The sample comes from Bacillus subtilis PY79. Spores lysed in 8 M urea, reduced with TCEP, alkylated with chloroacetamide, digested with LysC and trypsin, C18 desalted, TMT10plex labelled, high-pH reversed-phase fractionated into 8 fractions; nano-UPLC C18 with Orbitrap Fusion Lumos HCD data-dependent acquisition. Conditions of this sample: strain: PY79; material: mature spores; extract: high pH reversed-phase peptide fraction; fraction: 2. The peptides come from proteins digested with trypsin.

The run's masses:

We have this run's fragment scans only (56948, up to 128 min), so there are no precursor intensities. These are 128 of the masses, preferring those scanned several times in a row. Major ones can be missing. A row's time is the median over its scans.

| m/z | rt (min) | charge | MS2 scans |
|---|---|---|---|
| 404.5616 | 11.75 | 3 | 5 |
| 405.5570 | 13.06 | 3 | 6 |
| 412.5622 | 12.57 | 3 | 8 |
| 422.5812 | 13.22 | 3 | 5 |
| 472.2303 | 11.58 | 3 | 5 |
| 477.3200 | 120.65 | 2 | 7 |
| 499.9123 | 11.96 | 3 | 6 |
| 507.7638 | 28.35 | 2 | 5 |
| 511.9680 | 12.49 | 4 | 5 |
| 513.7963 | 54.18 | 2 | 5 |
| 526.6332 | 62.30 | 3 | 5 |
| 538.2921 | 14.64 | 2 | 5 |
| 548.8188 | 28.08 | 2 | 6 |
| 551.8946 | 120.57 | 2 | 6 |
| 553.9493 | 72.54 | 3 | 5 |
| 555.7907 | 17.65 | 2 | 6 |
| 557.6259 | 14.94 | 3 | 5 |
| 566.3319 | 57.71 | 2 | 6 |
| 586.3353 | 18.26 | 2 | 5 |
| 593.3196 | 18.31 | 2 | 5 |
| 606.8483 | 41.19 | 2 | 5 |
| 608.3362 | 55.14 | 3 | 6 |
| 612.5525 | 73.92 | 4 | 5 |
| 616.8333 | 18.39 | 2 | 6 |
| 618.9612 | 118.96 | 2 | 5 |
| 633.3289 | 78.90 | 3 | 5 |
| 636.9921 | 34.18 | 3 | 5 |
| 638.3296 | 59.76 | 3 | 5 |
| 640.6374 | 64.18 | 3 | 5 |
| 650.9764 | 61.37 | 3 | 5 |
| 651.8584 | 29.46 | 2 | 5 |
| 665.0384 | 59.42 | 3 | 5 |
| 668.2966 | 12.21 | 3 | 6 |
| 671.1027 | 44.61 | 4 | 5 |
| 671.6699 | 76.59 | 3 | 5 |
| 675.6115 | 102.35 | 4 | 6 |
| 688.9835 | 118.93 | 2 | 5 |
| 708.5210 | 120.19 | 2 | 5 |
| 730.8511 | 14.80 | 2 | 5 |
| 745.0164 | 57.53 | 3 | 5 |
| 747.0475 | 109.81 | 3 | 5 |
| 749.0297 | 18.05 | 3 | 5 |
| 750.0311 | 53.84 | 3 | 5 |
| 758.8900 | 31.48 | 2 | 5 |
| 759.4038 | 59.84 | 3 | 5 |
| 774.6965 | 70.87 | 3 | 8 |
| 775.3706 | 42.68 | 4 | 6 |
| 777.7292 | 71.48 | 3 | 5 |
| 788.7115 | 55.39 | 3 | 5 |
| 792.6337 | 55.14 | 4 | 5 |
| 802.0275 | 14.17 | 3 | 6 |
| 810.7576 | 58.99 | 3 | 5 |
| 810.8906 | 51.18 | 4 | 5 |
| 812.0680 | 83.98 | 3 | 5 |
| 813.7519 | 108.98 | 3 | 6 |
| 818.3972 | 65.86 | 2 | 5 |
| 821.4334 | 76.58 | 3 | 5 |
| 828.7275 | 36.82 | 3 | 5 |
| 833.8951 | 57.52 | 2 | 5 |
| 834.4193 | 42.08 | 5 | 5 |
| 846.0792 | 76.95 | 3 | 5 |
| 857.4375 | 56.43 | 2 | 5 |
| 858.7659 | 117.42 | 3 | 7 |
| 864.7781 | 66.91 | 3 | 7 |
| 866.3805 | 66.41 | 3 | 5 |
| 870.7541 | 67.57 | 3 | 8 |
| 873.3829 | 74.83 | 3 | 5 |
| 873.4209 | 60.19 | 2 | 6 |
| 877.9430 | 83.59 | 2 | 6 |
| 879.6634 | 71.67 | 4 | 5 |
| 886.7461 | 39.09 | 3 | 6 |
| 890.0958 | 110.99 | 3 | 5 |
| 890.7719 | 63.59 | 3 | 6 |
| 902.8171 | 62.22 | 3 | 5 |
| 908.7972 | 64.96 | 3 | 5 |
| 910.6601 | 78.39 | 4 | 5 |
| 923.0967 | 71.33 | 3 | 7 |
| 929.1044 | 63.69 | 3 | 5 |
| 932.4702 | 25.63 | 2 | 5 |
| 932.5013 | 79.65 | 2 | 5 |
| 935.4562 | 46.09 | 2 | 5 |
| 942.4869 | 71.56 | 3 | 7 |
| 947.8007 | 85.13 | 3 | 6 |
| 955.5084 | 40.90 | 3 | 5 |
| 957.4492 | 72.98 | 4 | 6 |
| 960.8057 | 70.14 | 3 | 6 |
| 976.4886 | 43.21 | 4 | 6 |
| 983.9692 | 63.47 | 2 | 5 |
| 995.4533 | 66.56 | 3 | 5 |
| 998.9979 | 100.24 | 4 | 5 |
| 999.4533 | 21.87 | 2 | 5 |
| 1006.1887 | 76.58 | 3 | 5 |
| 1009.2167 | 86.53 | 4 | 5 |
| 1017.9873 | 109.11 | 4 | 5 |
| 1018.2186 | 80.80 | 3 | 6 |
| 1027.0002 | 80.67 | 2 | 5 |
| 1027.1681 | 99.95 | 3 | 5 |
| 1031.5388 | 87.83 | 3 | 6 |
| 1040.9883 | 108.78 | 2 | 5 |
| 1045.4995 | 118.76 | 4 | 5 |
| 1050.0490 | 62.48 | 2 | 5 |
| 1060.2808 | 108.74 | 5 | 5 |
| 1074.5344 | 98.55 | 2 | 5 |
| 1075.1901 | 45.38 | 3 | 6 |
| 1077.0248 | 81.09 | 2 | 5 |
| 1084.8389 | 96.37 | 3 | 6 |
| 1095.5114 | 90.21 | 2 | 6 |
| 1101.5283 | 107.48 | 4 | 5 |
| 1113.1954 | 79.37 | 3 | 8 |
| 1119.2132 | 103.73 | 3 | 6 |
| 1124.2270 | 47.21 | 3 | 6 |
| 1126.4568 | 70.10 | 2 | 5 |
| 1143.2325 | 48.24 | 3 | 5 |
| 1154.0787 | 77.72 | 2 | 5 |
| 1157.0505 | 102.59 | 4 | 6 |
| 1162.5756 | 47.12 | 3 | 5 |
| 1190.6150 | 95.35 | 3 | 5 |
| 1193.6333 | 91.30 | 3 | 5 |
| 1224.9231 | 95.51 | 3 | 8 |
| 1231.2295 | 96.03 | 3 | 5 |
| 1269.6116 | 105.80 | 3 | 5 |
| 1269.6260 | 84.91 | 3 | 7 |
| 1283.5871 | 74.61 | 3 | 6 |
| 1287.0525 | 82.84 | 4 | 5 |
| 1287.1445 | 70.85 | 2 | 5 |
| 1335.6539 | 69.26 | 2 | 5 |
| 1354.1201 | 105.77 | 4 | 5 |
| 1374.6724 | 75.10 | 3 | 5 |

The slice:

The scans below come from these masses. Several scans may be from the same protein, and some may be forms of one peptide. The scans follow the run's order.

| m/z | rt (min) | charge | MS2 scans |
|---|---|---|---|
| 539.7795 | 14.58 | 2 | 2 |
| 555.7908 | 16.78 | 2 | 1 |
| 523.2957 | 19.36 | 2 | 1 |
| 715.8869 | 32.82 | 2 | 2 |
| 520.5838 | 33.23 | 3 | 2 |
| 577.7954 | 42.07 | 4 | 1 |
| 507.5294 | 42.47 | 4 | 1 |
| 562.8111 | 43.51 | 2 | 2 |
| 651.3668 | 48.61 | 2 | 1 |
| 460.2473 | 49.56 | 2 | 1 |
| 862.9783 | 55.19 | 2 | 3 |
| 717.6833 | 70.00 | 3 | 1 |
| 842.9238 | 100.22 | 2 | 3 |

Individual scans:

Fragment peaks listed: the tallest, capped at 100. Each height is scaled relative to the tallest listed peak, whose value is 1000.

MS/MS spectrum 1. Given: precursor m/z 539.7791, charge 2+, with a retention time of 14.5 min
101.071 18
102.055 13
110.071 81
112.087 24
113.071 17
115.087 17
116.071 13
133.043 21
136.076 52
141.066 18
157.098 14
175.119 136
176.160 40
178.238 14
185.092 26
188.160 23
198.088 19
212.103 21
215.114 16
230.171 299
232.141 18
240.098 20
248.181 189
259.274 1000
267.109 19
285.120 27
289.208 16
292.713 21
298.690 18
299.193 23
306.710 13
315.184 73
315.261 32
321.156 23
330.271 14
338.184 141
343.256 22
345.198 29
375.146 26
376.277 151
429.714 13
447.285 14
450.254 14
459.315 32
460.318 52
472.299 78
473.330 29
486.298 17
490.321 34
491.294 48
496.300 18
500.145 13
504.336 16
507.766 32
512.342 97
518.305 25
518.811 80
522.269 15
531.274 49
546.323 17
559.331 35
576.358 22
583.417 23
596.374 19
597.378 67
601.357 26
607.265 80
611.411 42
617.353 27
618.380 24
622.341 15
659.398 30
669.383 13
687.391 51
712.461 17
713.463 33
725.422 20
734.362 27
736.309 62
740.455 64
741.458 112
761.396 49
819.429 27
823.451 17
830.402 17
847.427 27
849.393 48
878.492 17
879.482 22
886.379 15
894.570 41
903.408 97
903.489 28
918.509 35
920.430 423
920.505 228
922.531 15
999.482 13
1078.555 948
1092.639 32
Plausible peptides:
1) (tmt)-IESQC(cam)GR (prob. 0.90)
Peak annotations:
- 101.07: Imm-Q
- 102.06: Imm-E
- 112.09: Imm-R-NH3
- 133.04: Imm-C(cam)
- 175.12: y1
- 215.11: y2-NH3
- 230.17: intact tag
- 232.14: y2
- 315.26: a1
- 343.26: b1
- 375.15: y3-NH3
- 472.30: b2
- 531.27: parent-NH3(2+)
- 559.33: b3
- 607.27: y5
- 659.40: a4
- 669.38: b4-H2O
- 687.39: b4
- 736.31: y6
- 819.43: a5
- 830.40: b5-NH3
- 847.43: b5
- 1078.56: parent

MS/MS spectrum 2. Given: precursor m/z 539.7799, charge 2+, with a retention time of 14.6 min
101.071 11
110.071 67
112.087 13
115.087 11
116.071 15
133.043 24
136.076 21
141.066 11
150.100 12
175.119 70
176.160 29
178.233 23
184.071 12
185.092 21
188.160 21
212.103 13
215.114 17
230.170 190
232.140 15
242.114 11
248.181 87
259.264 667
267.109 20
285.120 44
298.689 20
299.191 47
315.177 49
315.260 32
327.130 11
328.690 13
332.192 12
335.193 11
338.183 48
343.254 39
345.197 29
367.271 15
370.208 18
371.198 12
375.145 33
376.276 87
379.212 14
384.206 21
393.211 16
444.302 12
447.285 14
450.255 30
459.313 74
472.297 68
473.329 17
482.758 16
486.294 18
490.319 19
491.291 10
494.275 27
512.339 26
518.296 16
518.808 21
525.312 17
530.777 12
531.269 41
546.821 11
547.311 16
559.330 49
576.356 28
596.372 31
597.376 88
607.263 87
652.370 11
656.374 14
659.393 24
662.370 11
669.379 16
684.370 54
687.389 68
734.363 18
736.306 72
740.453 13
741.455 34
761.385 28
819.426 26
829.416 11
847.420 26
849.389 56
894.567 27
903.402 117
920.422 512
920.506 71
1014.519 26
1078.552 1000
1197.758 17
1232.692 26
Same precursor as scan 1 and at about the same time. Shared peaks include that scan's b2, b3, b4, b5, y1, y2, y5 and y6.
Plausible peptides:
1) (tmt)-IESQC(cam)GR (prob. 0.90)
Peak annotations:
- 101.07: Imm-Q
- 112.09: Imm-R-NH3
- 133.04: Imm-C(cam)
- 175.12: y1
- 215.11: y2-NH3
- 230.17: intact tag
- 232.14: y2
- 315.26: a1
- 343.25: b1
- 375.15: y3-NH3
- 444.30: a2
- 472.30: b2
- 530.78: parent-H2O(2+)
- 531.27: parent-NH3(2+)
- 559.33: b3
- 607.26: y5
- 659.39: a4
- 669.38: b4-H2O
- 687.39: b4
- 736.31: y6
- 819.43: a5
- 829.42: b5-H2O
- 847.42: b5
- 1078.55: parent

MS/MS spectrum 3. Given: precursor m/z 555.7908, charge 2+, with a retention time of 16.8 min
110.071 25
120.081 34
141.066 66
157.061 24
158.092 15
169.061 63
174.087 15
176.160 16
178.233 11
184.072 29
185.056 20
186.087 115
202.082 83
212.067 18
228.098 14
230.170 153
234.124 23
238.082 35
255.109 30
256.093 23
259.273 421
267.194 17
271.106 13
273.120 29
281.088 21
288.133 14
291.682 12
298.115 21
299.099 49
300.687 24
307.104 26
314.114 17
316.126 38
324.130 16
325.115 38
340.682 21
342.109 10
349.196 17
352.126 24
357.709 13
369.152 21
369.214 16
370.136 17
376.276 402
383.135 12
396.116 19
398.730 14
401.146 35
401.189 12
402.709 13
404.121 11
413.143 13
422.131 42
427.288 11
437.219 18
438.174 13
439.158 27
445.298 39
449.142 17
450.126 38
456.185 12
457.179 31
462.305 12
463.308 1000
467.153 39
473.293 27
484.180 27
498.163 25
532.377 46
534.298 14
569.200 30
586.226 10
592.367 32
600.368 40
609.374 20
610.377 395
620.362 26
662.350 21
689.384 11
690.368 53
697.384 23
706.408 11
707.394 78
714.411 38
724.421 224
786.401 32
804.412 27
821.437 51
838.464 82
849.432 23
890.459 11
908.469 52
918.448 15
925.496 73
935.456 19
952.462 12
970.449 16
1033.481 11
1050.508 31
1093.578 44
Plausible peptides: unidentified

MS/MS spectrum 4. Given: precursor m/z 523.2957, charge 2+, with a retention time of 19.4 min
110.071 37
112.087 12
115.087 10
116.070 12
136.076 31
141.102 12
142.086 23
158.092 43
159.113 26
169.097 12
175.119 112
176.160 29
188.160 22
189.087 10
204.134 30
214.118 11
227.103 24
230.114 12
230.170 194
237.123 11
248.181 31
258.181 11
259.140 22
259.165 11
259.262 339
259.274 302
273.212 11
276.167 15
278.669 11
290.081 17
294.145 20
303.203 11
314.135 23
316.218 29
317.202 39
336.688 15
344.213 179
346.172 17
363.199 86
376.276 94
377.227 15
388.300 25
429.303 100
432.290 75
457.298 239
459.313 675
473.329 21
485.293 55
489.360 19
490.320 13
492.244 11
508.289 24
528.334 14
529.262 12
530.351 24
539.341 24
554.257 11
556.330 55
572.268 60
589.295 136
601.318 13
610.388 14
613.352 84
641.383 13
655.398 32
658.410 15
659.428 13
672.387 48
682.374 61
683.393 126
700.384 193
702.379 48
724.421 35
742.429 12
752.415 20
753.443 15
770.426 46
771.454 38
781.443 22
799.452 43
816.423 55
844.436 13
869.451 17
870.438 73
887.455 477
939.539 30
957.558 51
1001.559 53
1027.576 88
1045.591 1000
Plausible peptides:
1) (tmt)-NIPESTR (prob. 0.99)
Peak annotations:
- 112.09: Imm-R-NH3
- 158.09: y1-NH3
- 175.12: y1
- 230.17: intact tag
- 259.14: y2-NH3
- 276.17: y2
- 314.14: int(PES)
- 316.22: a1
- 344.21: b1
- 346.17: y3-NH3
- 363.20: y3
- 429.30: a2
- 457.30: b2
- 492.24: y4
- 572.27: y5-NH3
- 589.30: y5
- 655.40: a4
- 683.39: b4
- 702.38: y6
- 742.43: a5
- 752.42: b5-H2O
- 770.43: b5
- 1045.59: parent

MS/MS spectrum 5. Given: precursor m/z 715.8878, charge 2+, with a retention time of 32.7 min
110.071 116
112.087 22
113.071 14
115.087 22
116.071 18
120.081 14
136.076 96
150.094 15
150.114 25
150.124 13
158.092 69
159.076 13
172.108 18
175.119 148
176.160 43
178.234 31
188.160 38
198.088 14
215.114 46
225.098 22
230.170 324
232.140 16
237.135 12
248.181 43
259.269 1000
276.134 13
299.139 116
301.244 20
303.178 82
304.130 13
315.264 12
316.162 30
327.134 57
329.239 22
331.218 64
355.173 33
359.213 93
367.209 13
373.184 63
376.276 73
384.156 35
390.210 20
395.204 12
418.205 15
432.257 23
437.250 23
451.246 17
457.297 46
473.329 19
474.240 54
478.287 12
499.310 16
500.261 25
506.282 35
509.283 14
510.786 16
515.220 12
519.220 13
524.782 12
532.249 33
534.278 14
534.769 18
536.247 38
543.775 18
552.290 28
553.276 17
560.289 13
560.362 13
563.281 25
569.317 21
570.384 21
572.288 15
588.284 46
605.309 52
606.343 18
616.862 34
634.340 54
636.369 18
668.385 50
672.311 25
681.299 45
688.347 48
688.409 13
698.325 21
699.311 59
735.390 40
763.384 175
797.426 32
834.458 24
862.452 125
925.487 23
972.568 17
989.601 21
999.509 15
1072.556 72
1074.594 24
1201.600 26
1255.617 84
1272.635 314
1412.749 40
Plausible peptides:
1) (tmt)-EFQEVHSGIR (prob. 0.90)
Peak annotations:
- 110.07: Imm-H
- 112.09: Imm-R-NH3
- 120.08: Imm-F
- 158.09: y1-NH3
- 175.12: y1
- 230.17: intact tag
- 331.22: a1
- 359.21: b1
- 390.21: y7-H2O(2+)
- 395.20: int(HSGI)
- 432.26: y4
- 478.29: a2
- 500.26: b6(2+)
- 506.28: b2
- 534.77: b7-H2O(2+)
- 543.78: b7(2+)
- 552.29: y5-NH3
- 563.28: b8-H2O(2+)
- 569.32: y5
- 572.29: b8(2+)
- 606.34: a3
- 634.34: b3
- 668.39: y6
- 735.39: a4
- 763.38: b4
- 797.43: y7
- 834.46: a5
- 862.45: b5
- 925.49: y8
- 999.51: b6
- 1072.56: y9

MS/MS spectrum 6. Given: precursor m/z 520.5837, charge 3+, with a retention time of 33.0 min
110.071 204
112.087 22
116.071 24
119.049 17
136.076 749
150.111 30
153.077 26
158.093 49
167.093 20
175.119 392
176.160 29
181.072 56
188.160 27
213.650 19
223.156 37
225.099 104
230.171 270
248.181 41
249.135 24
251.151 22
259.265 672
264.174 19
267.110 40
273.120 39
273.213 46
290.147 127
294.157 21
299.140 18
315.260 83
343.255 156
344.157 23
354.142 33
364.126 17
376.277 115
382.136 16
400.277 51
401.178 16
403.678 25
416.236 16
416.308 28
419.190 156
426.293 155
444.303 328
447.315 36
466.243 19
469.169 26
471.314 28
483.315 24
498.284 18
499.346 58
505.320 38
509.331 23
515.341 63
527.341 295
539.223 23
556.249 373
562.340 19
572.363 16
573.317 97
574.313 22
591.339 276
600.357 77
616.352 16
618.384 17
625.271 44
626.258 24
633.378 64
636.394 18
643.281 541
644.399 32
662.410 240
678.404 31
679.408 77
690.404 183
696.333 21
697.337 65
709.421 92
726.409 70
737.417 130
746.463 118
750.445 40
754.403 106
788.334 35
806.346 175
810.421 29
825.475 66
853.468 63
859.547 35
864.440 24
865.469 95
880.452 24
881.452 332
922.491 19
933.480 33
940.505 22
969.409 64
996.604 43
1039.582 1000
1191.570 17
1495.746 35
Plausible peptides:
1) (tmt)-LTM(ox)YYSHEDR (prob. 0.99)
Peak annotations:
- 110.07: Imm-H
- 112.09: Imm-R-NH3
- 136.08: Imm-Y
- 158.09: y1-NH3
- 175.12: y1
- 225.10: int(SH)
- 230.17: intact tag
- 267.11: int(HE)
- 273.12: y2-NH3
- 290.15: y2
- 315.26: a1
- 343.26: b1
- 354.14: int(SHE)
- 364.13: int(HED-H2O)
- 382.14: int(HED)
- 401.18: y3-H2O
- 403.68: y6(2+)
- 416.31: a2
- 419.19: y3
- 426.29: b2-H2O
- 444.30: b2
- 469.17: int(SHED)
- 527.34: b3-CH4SO
- 539.22: y4-NH3
- 556.25: y4
- 591.34: b3
- 625.27: y5-H2O
- 626.26: y5-NH3
- 643.28: y5
- 690.40: b4-CH4SO
- 726.41: a4
- 754.40: b4
- 788.33: y6-H2O
- 806.35: y6
- 853.47: b5-CH4SO
- 940.51: b6-CH4SO
- 969.41: y7

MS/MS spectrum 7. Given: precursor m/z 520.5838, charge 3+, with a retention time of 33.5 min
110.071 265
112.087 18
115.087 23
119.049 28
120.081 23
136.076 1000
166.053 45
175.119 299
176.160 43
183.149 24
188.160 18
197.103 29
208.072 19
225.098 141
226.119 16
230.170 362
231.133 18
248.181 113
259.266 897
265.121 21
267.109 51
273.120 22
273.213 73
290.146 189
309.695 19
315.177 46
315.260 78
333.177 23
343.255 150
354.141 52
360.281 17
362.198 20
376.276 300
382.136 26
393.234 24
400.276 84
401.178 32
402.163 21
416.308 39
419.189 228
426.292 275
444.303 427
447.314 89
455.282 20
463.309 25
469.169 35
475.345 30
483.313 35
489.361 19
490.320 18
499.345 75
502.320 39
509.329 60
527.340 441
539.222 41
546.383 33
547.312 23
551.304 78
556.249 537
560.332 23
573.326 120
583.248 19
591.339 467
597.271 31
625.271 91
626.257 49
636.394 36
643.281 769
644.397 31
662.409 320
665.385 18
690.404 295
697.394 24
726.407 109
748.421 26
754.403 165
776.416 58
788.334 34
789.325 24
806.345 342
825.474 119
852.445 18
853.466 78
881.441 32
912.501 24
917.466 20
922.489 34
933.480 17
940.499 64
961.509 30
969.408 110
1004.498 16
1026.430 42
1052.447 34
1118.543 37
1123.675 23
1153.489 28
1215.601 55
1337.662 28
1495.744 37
The same precursor as scan 6. Shared peaks include that scan's b4, y1, y2, y3, y4, y5, y6 and y7.
Plausible peptides:
1) (tmt)-LTM(ox)YYSHEDR (prob. 0.99)
Peak annotations:
- 110.07: Imm-H
- 112.09: Imm-R-NH3
- 136.08: Imm-Y
- 175.12: y1
- 197.10: int(SH-CO)
- 225.10: int(SH)
- 230.17: intact tag
- 267.11: int(HE)
- 273.12: y2-NH3
- 290.15: y2
- 315.26: a1
- 343.26: b1
- 354.14: int(SHE)
- 382.14: int(HED)
- 401.18: y3-H2O
- 402.16: y3-NH3
- 416.31: a2
- 419.19: y3
- 426.29: b2-H2O
- 444.30: b2
- 469.17: int(SHED)
- 527.34: b3-CH4SO
- 539.22: y4-NH3
- 556.25: y4
- 573.33: b3-H2O
- 591.34: b3
- 625.27: y5-H2O
- 626.26: y5-NH3
- 643.28: y5
- 690.40: b4-CH4SO
- 726.41: a4
- 754.40: b4
- 788.33: y6-H2O
- 789.33: y6-NH3
- 806.35: y6
- 853.47: b5-CH4SO
- 917.47: b5
- 940.50: b6-CH4SO
- 969.41: y7
- 1004.50: b6
- 1052.45: y8-CH4SO
- 1153.49: y9-CH4SO

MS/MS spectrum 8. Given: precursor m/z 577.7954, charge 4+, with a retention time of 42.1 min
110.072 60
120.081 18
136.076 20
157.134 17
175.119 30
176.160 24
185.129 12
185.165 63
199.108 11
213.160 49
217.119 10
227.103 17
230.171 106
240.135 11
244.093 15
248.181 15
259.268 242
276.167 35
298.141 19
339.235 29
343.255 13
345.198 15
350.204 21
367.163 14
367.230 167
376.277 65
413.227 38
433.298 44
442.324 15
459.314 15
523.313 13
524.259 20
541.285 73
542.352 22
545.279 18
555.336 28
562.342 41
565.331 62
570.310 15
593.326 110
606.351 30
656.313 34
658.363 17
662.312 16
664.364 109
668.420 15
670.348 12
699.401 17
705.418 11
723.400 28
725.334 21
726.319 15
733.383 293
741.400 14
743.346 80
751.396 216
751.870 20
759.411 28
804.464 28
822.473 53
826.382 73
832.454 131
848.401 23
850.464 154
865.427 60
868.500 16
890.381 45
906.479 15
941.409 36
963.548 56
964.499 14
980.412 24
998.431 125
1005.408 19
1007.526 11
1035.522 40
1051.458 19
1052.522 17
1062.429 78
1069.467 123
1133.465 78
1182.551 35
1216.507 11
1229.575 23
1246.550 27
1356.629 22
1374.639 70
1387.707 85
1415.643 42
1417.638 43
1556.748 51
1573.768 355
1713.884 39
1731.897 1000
Plausible peptides:
1) (tmt)-HPEASVIVLAGDM(ox)SDQHTR (prob. 0.99)
Peak annotations:
- 110.07: Imm-H
- 175.12: y1
- 230.17: intact tag
- 244.09: int(AGD)
- 276.17: y2
- 298.14: int(PEA)
- 339.24: a1
- 367.23: b1
- 413.23: y3
- 524.26: y4-NH3
- 541.29: y4
- 565.33: a3
- 593.33: b3
- 656.31: y5
- 664.36: b4
- 723.40: a5
- 725.33: y6-H2O
- 726.32: y6-NH3
- 733.38: b5-H2O
- 743.35: y6
- 751.40: b5
- 822.47: a6
- 826.38: y7-CH4SO
- 832.45: b6-H2O
- 850.46: b6
- 890.38: y7
- 941.41: y8-CH4SO
- 963.55: b7
- 998.43: y9-CH4SO
- 1005.41: y8
- 1062.43: y9
- 1069.47: y10-CH4SO
- 1133.47: y10
- 1182.55: y11-CH4SO
- 1246.55: y11

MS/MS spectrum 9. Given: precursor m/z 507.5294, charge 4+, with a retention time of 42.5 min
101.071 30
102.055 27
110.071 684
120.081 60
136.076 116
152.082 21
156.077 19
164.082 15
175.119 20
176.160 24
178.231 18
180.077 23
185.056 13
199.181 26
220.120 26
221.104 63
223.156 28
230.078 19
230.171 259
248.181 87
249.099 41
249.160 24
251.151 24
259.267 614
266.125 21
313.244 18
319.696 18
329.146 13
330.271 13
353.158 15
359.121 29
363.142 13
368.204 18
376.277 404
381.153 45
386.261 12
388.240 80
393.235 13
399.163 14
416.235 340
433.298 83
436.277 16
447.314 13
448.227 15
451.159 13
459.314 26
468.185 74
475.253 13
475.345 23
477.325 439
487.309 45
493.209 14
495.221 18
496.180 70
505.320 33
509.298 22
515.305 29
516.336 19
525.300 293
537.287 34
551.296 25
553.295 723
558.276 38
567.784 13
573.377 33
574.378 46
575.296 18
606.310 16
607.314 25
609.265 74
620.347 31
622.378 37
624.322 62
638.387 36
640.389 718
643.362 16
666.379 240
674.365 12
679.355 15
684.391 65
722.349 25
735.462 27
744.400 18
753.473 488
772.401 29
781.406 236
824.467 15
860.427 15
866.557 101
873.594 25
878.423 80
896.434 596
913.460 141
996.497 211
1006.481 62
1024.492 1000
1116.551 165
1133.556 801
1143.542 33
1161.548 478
Plausible peptides:
1) (tmt)-GEHIN(deam)DQHIIYTK(tmt) (prob. 0.99)
Peak annotations:
- 101.07: Imm-Q
- 102.06: Imm-E
- 110.07: Imm-H
- 136.08: Imm-Y
- 223.16: int(HI-CO)
- 230.17: intact tag
- 251.15: int(HI)
- 266.13: int(QH)
- 359.12: int(N(deam)DQ)
- 376.28: y1
- 381.15: int(DQH)
- 388.24: a2
- 416.24: b2
- 459.31: y2-H2O
- 477.33: y2
- 495.22: int(EHIN(deam))
- 496.18: int(N(deam)DQH)
- 525.30: a3
- 553.30: b3
- 622.38: y3-H2O
- 638.39: a4
- 640.39: y3
- 666.38: b4
- 735.46: y4-H2O
- 753.47: y4
- 781.41: b5
- 866.56: y5
- 878.42: b6-H2O
- 896.43: b6
- 996.50: a7
- 1006.48: b7-H2O
- 1024.49: b7
- 1133.56: a8
- 1143.54: b8-H2O
- 1161.55: b8

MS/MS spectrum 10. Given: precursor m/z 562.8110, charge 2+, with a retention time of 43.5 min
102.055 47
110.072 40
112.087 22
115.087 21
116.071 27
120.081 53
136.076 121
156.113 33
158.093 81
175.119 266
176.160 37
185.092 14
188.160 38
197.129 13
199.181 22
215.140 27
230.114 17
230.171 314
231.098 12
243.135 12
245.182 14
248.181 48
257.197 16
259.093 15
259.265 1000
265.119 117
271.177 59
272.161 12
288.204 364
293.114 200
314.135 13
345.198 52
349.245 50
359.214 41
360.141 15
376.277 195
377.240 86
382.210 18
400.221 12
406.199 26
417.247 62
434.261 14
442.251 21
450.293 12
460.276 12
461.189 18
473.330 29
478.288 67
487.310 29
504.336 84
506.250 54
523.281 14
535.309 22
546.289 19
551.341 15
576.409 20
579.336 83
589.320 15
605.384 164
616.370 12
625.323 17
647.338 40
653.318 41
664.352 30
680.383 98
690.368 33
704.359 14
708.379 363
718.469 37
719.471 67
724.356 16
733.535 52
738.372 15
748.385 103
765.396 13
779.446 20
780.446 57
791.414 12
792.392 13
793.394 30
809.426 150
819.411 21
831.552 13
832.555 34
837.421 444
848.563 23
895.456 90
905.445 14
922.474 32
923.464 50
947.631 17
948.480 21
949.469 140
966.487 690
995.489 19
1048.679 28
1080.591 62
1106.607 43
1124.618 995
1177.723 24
Plausible peptides:
1) (tmt)-FTTEELR (prob. 0.99)
Peak annotations:
- 102.06: Imm-E
- 112.09: Imm-R-NH3
- 120.08: Imm-F
- 158.09: y1-NH3
- 175.12: y1
- 230.17: intact tag
- 271.18: y2-NH3
- 288.20: y2
- 349.25: a1
- 360.14: int(TEE)
- 377.24: b1
- 400.22: y3-NH3
- 417.25: y3
- 450.29: a2
- 460.28: b2-H2O
- 461.19: int(TTEE)
- 478.29: b2
- 546.29: y4
- 551.34: a3
- 579.34: b3
- 647.34: y5
- 680.38: a4
- 690.37: b4-H2O
- 708.38: b4
- 748.39: y6
- 809.43: a5
- 819.41: b5-H2O
- 837.42: b5
- 1124.62: parent

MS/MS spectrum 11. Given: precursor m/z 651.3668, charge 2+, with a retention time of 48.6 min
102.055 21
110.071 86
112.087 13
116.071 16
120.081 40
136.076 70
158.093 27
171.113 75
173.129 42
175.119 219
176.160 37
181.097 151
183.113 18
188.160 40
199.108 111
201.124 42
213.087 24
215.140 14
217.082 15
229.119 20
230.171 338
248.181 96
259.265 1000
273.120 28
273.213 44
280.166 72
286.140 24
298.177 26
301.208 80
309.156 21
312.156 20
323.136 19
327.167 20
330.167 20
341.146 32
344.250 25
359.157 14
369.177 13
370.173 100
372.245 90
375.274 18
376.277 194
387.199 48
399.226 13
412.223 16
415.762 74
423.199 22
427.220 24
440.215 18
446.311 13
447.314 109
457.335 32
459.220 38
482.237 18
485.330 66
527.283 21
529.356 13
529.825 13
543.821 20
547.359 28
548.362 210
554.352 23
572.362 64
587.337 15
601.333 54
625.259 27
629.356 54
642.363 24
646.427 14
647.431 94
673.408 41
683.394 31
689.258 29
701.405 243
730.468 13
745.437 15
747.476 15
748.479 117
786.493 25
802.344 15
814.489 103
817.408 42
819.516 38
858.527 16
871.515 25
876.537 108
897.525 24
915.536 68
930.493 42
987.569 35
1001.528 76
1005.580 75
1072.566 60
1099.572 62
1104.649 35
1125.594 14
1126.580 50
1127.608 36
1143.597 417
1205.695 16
Plausible peptides:
1) (tmt)-AALSELTPDR (prob. 0.99)
Peak annotations:
- 102.06: Imm-E
- 112.09: Imm-R-NH3
- 158.09: y1-NH3
- 175.12: y1
- 230.17: intact tag
- 273.12: y2-NH3
- 273.21: a1
- 301.21: b1
- 312.16: int(LSE-H2O)
- 330.17: int(LSE)
- 344.25: a2
- 370.17: y3-NH3
- 372.25: b2
- 387.20: y3
- 427.22: int(LTPD)
- 457.34: a3
- 485.33: b3
- 554.35: b4-H2O
- 572.36: b4
- 601.33: y5
- 642.36: parent-H2O(2+)
- 673.41: a5
- 683.39: b5-H2O
- 701.41: b5
- 786.49: a6
- 814.49: b6
- 817.41: y7
- 897.53: b7-H2O
- 915.54: b7
- 930.49: y8
- 1001.53: y9
- 1127.61: b9

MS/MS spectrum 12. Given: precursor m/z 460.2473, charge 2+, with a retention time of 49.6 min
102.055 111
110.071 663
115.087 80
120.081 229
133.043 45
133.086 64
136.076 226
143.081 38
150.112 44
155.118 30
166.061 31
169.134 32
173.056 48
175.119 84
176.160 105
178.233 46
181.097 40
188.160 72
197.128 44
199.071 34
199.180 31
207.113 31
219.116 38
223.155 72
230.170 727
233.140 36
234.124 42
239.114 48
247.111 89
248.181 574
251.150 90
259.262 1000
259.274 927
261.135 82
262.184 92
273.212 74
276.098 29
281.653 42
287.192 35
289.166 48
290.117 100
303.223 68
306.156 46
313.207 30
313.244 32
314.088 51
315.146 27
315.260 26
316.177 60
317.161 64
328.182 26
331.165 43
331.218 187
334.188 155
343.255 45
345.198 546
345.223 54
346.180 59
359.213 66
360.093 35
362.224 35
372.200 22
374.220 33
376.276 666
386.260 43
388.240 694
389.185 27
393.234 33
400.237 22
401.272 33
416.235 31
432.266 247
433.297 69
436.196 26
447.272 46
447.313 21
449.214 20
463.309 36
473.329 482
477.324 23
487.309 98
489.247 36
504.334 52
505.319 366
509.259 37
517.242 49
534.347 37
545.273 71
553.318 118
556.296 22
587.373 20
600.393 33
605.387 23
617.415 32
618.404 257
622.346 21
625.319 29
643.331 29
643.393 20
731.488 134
Plausible peptides: unidentified

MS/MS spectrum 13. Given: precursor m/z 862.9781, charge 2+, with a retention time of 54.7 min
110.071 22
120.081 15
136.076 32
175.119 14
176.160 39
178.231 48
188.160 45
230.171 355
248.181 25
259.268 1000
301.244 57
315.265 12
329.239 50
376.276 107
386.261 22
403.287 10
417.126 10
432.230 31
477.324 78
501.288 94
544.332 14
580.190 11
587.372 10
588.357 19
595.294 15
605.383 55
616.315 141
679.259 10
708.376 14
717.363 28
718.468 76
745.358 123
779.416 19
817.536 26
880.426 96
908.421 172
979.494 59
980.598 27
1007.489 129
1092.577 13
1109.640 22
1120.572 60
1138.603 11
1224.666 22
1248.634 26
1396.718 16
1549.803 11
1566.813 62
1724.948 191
Plausible peptides:
1) (tmt)-VGDDEYVLQTK(tmt) (prob. 0.99)
Peak annotations:
- 136.08: Imm-Y
- 230.17: intact tag
- 301.24: a1
- 329.24: b1
- 376.28: y1
- 386.26: b2
- 417.13: int(GDDE)
- 477.32: y2
- 501.29: b3
- 587.37: y3-H2O
- 588.36: y3-NH3
- 605.38: y3
- 616.32: b4
- 717.36: a5
- 718.47: y4
- 745.36: b5
- 817.54: y5
- 880.43: a6
- 908.42: b6
- 979.49: a7
- 980.60: y6
- 1007.49: b7
- 1092.58: a8
- 1109.64: y7
- 1120.57: b8
- 1224.67: y8
- 1248.63: b9
- 1396.72: y10
- 1724.95: parent

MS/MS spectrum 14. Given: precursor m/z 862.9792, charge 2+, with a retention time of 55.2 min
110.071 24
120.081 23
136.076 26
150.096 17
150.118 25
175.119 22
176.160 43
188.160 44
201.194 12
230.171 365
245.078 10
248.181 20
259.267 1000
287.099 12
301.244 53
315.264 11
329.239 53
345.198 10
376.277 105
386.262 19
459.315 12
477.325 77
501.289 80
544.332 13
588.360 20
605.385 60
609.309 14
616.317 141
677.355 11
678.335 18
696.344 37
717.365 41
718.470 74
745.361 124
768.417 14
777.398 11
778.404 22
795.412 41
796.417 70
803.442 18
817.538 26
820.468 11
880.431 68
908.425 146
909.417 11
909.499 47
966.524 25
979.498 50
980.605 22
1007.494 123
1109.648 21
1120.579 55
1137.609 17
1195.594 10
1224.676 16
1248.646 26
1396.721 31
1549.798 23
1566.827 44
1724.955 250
Same precursor as scan 13. Shared peaks include scan 13's y2, y3, y4, y5, y6, y7, y8 and y10.
Plausible peptides:
1) (tmt)-VGDDEYVLQTK(tmt) (prob. 0.99)
Peak annotations:
- 136.08: Imm-Y
- 230.17: intact tag
- 301.24: a1
- 329.24: b1
- 376.28: y1
- 386.26: b2
- 459.32: y2-H2O
- 477.33: y2
- 501.29: b3
- 588.36: y3-NH3
- 605.39: y3
- 616.32: b4
- 717.37: a5
- 718.47: y4
- 745.36: b5
- 817.54: y5
- 880.43: a6
- 908.43: b6
- 979.50: a7
- 980.61: y6
- 1007.49: b7
- 1109.65: y7
- 1120.58: b8
- 1224.68: y8
- 1248.65: b9
- 1396.72: y10
- 1724.96: parent

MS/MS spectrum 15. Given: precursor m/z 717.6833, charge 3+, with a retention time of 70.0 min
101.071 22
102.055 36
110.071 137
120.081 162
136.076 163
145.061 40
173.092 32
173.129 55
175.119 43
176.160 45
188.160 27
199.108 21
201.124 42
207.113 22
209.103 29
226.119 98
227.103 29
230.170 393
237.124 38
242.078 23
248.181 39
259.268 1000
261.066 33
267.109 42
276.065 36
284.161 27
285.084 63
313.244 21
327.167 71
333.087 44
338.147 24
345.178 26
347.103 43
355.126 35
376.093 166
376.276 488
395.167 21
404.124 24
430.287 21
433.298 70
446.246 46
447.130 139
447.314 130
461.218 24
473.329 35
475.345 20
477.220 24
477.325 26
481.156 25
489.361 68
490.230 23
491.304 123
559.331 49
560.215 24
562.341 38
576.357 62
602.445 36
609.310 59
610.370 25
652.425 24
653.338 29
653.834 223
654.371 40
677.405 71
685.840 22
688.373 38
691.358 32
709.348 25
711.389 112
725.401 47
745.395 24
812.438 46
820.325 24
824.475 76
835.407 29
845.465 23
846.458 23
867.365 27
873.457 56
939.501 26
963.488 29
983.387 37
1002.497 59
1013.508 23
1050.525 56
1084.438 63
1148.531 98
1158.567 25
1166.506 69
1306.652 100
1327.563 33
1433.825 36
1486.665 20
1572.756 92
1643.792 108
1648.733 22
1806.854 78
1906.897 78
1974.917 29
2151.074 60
Plausible peptides:
1) (tmt)-TDYPETDDLFYEGK(tmt) (prob. 0.90)
Peak annotations:
- 102.06: Imm-E
- 120.08: Imm-F
- 136.08: Imm-Y
- 230.17: intact tag
- 376.28: y1
- 433.30: y2
- 446.25: b2
- 562.34: y3
- 609.31: b3
- 725.40: y4
- 835.41: b5
- 1166.51: b8

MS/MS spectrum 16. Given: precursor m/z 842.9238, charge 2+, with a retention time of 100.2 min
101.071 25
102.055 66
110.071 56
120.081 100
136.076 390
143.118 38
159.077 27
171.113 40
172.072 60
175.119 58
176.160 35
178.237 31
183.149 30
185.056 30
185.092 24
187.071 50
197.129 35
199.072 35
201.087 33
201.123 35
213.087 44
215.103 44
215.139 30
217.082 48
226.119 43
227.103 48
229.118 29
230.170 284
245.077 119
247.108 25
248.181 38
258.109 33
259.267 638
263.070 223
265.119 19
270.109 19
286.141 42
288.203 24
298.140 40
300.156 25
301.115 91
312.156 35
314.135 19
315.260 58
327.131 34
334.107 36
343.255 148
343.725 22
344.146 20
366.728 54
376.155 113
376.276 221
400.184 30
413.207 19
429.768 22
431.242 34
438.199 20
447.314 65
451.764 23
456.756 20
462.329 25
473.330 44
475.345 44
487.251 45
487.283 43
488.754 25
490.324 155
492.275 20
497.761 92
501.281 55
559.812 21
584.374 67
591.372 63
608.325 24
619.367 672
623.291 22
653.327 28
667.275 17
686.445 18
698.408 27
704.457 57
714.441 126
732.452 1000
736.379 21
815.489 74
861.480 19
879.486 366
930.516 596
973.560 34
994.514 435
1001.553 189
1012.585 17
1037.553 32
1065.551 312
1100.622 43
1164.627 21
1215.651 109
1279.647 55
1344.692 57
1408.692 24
Plausible peptides: no peptide assigned

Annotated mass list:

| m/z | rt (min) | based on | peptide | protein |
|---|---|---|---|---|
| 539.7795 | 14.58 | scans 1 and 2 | (tmt)-IESQC(cam)GR | bacG |
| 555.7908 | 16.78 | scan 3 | unknown | - |
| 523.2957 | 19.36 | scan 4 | (tmt)-NIPESTR | ykrA |
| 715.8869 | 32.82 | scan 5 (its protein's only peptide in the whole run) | (tmt)-EFQEVHSGIR | tuaH (rests on one peptide) |
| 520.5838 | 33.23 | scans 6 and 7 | (tmt)-LTM(ox)YYSHEDR | kduI |
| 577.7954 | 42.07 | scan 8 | (tmt)-HPEASVIVLAGDM(ox)SDQHTR | bacG |
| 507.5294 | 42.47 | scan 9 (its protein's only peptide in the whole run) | (tmt)-GEHIN(deam)DQHIIYTK(tmt) | dagK (rests on one peptide) |
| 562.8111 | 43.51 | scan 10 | (tmt)-FTTEELR | kduI |
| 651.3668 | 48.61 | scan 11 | (tmt)-AALSELTPDR | kduI |
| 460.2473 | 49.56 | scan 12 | unknown | - |
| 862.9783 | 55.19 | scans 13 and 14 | (tmt)-VGDDEYVLQTK(tmt) | kduI |
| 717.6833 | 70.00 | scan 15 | (tmt)-TDYPETDDLFYEGK(tmt) | ykrA |
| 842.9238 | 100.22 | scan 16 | unknown | - |

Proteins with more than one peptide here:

- Scans 1, 2 and 8: 2 peptides of NADPH-dependent reductase BacG (bacG, P39644). These scans cover residues 51-69 and 76-82 of its 259 residues.
- Scans 4 and 15: 2 peptides of Putative phosphatase YkrA (ykrA, Q45494). These scans cover residues 20-26 and 128-141 of its 257 residues.
- Scans 6, 7, 10, 11, 13 and 14: 4 peptides of 4-deoxy-L-threo-5-hexosulose-uronate ketol-isomerase (kduI, P50843). These scans cover residues 15-21, 35-44, 89-99 and 139-148 of its 275 residues.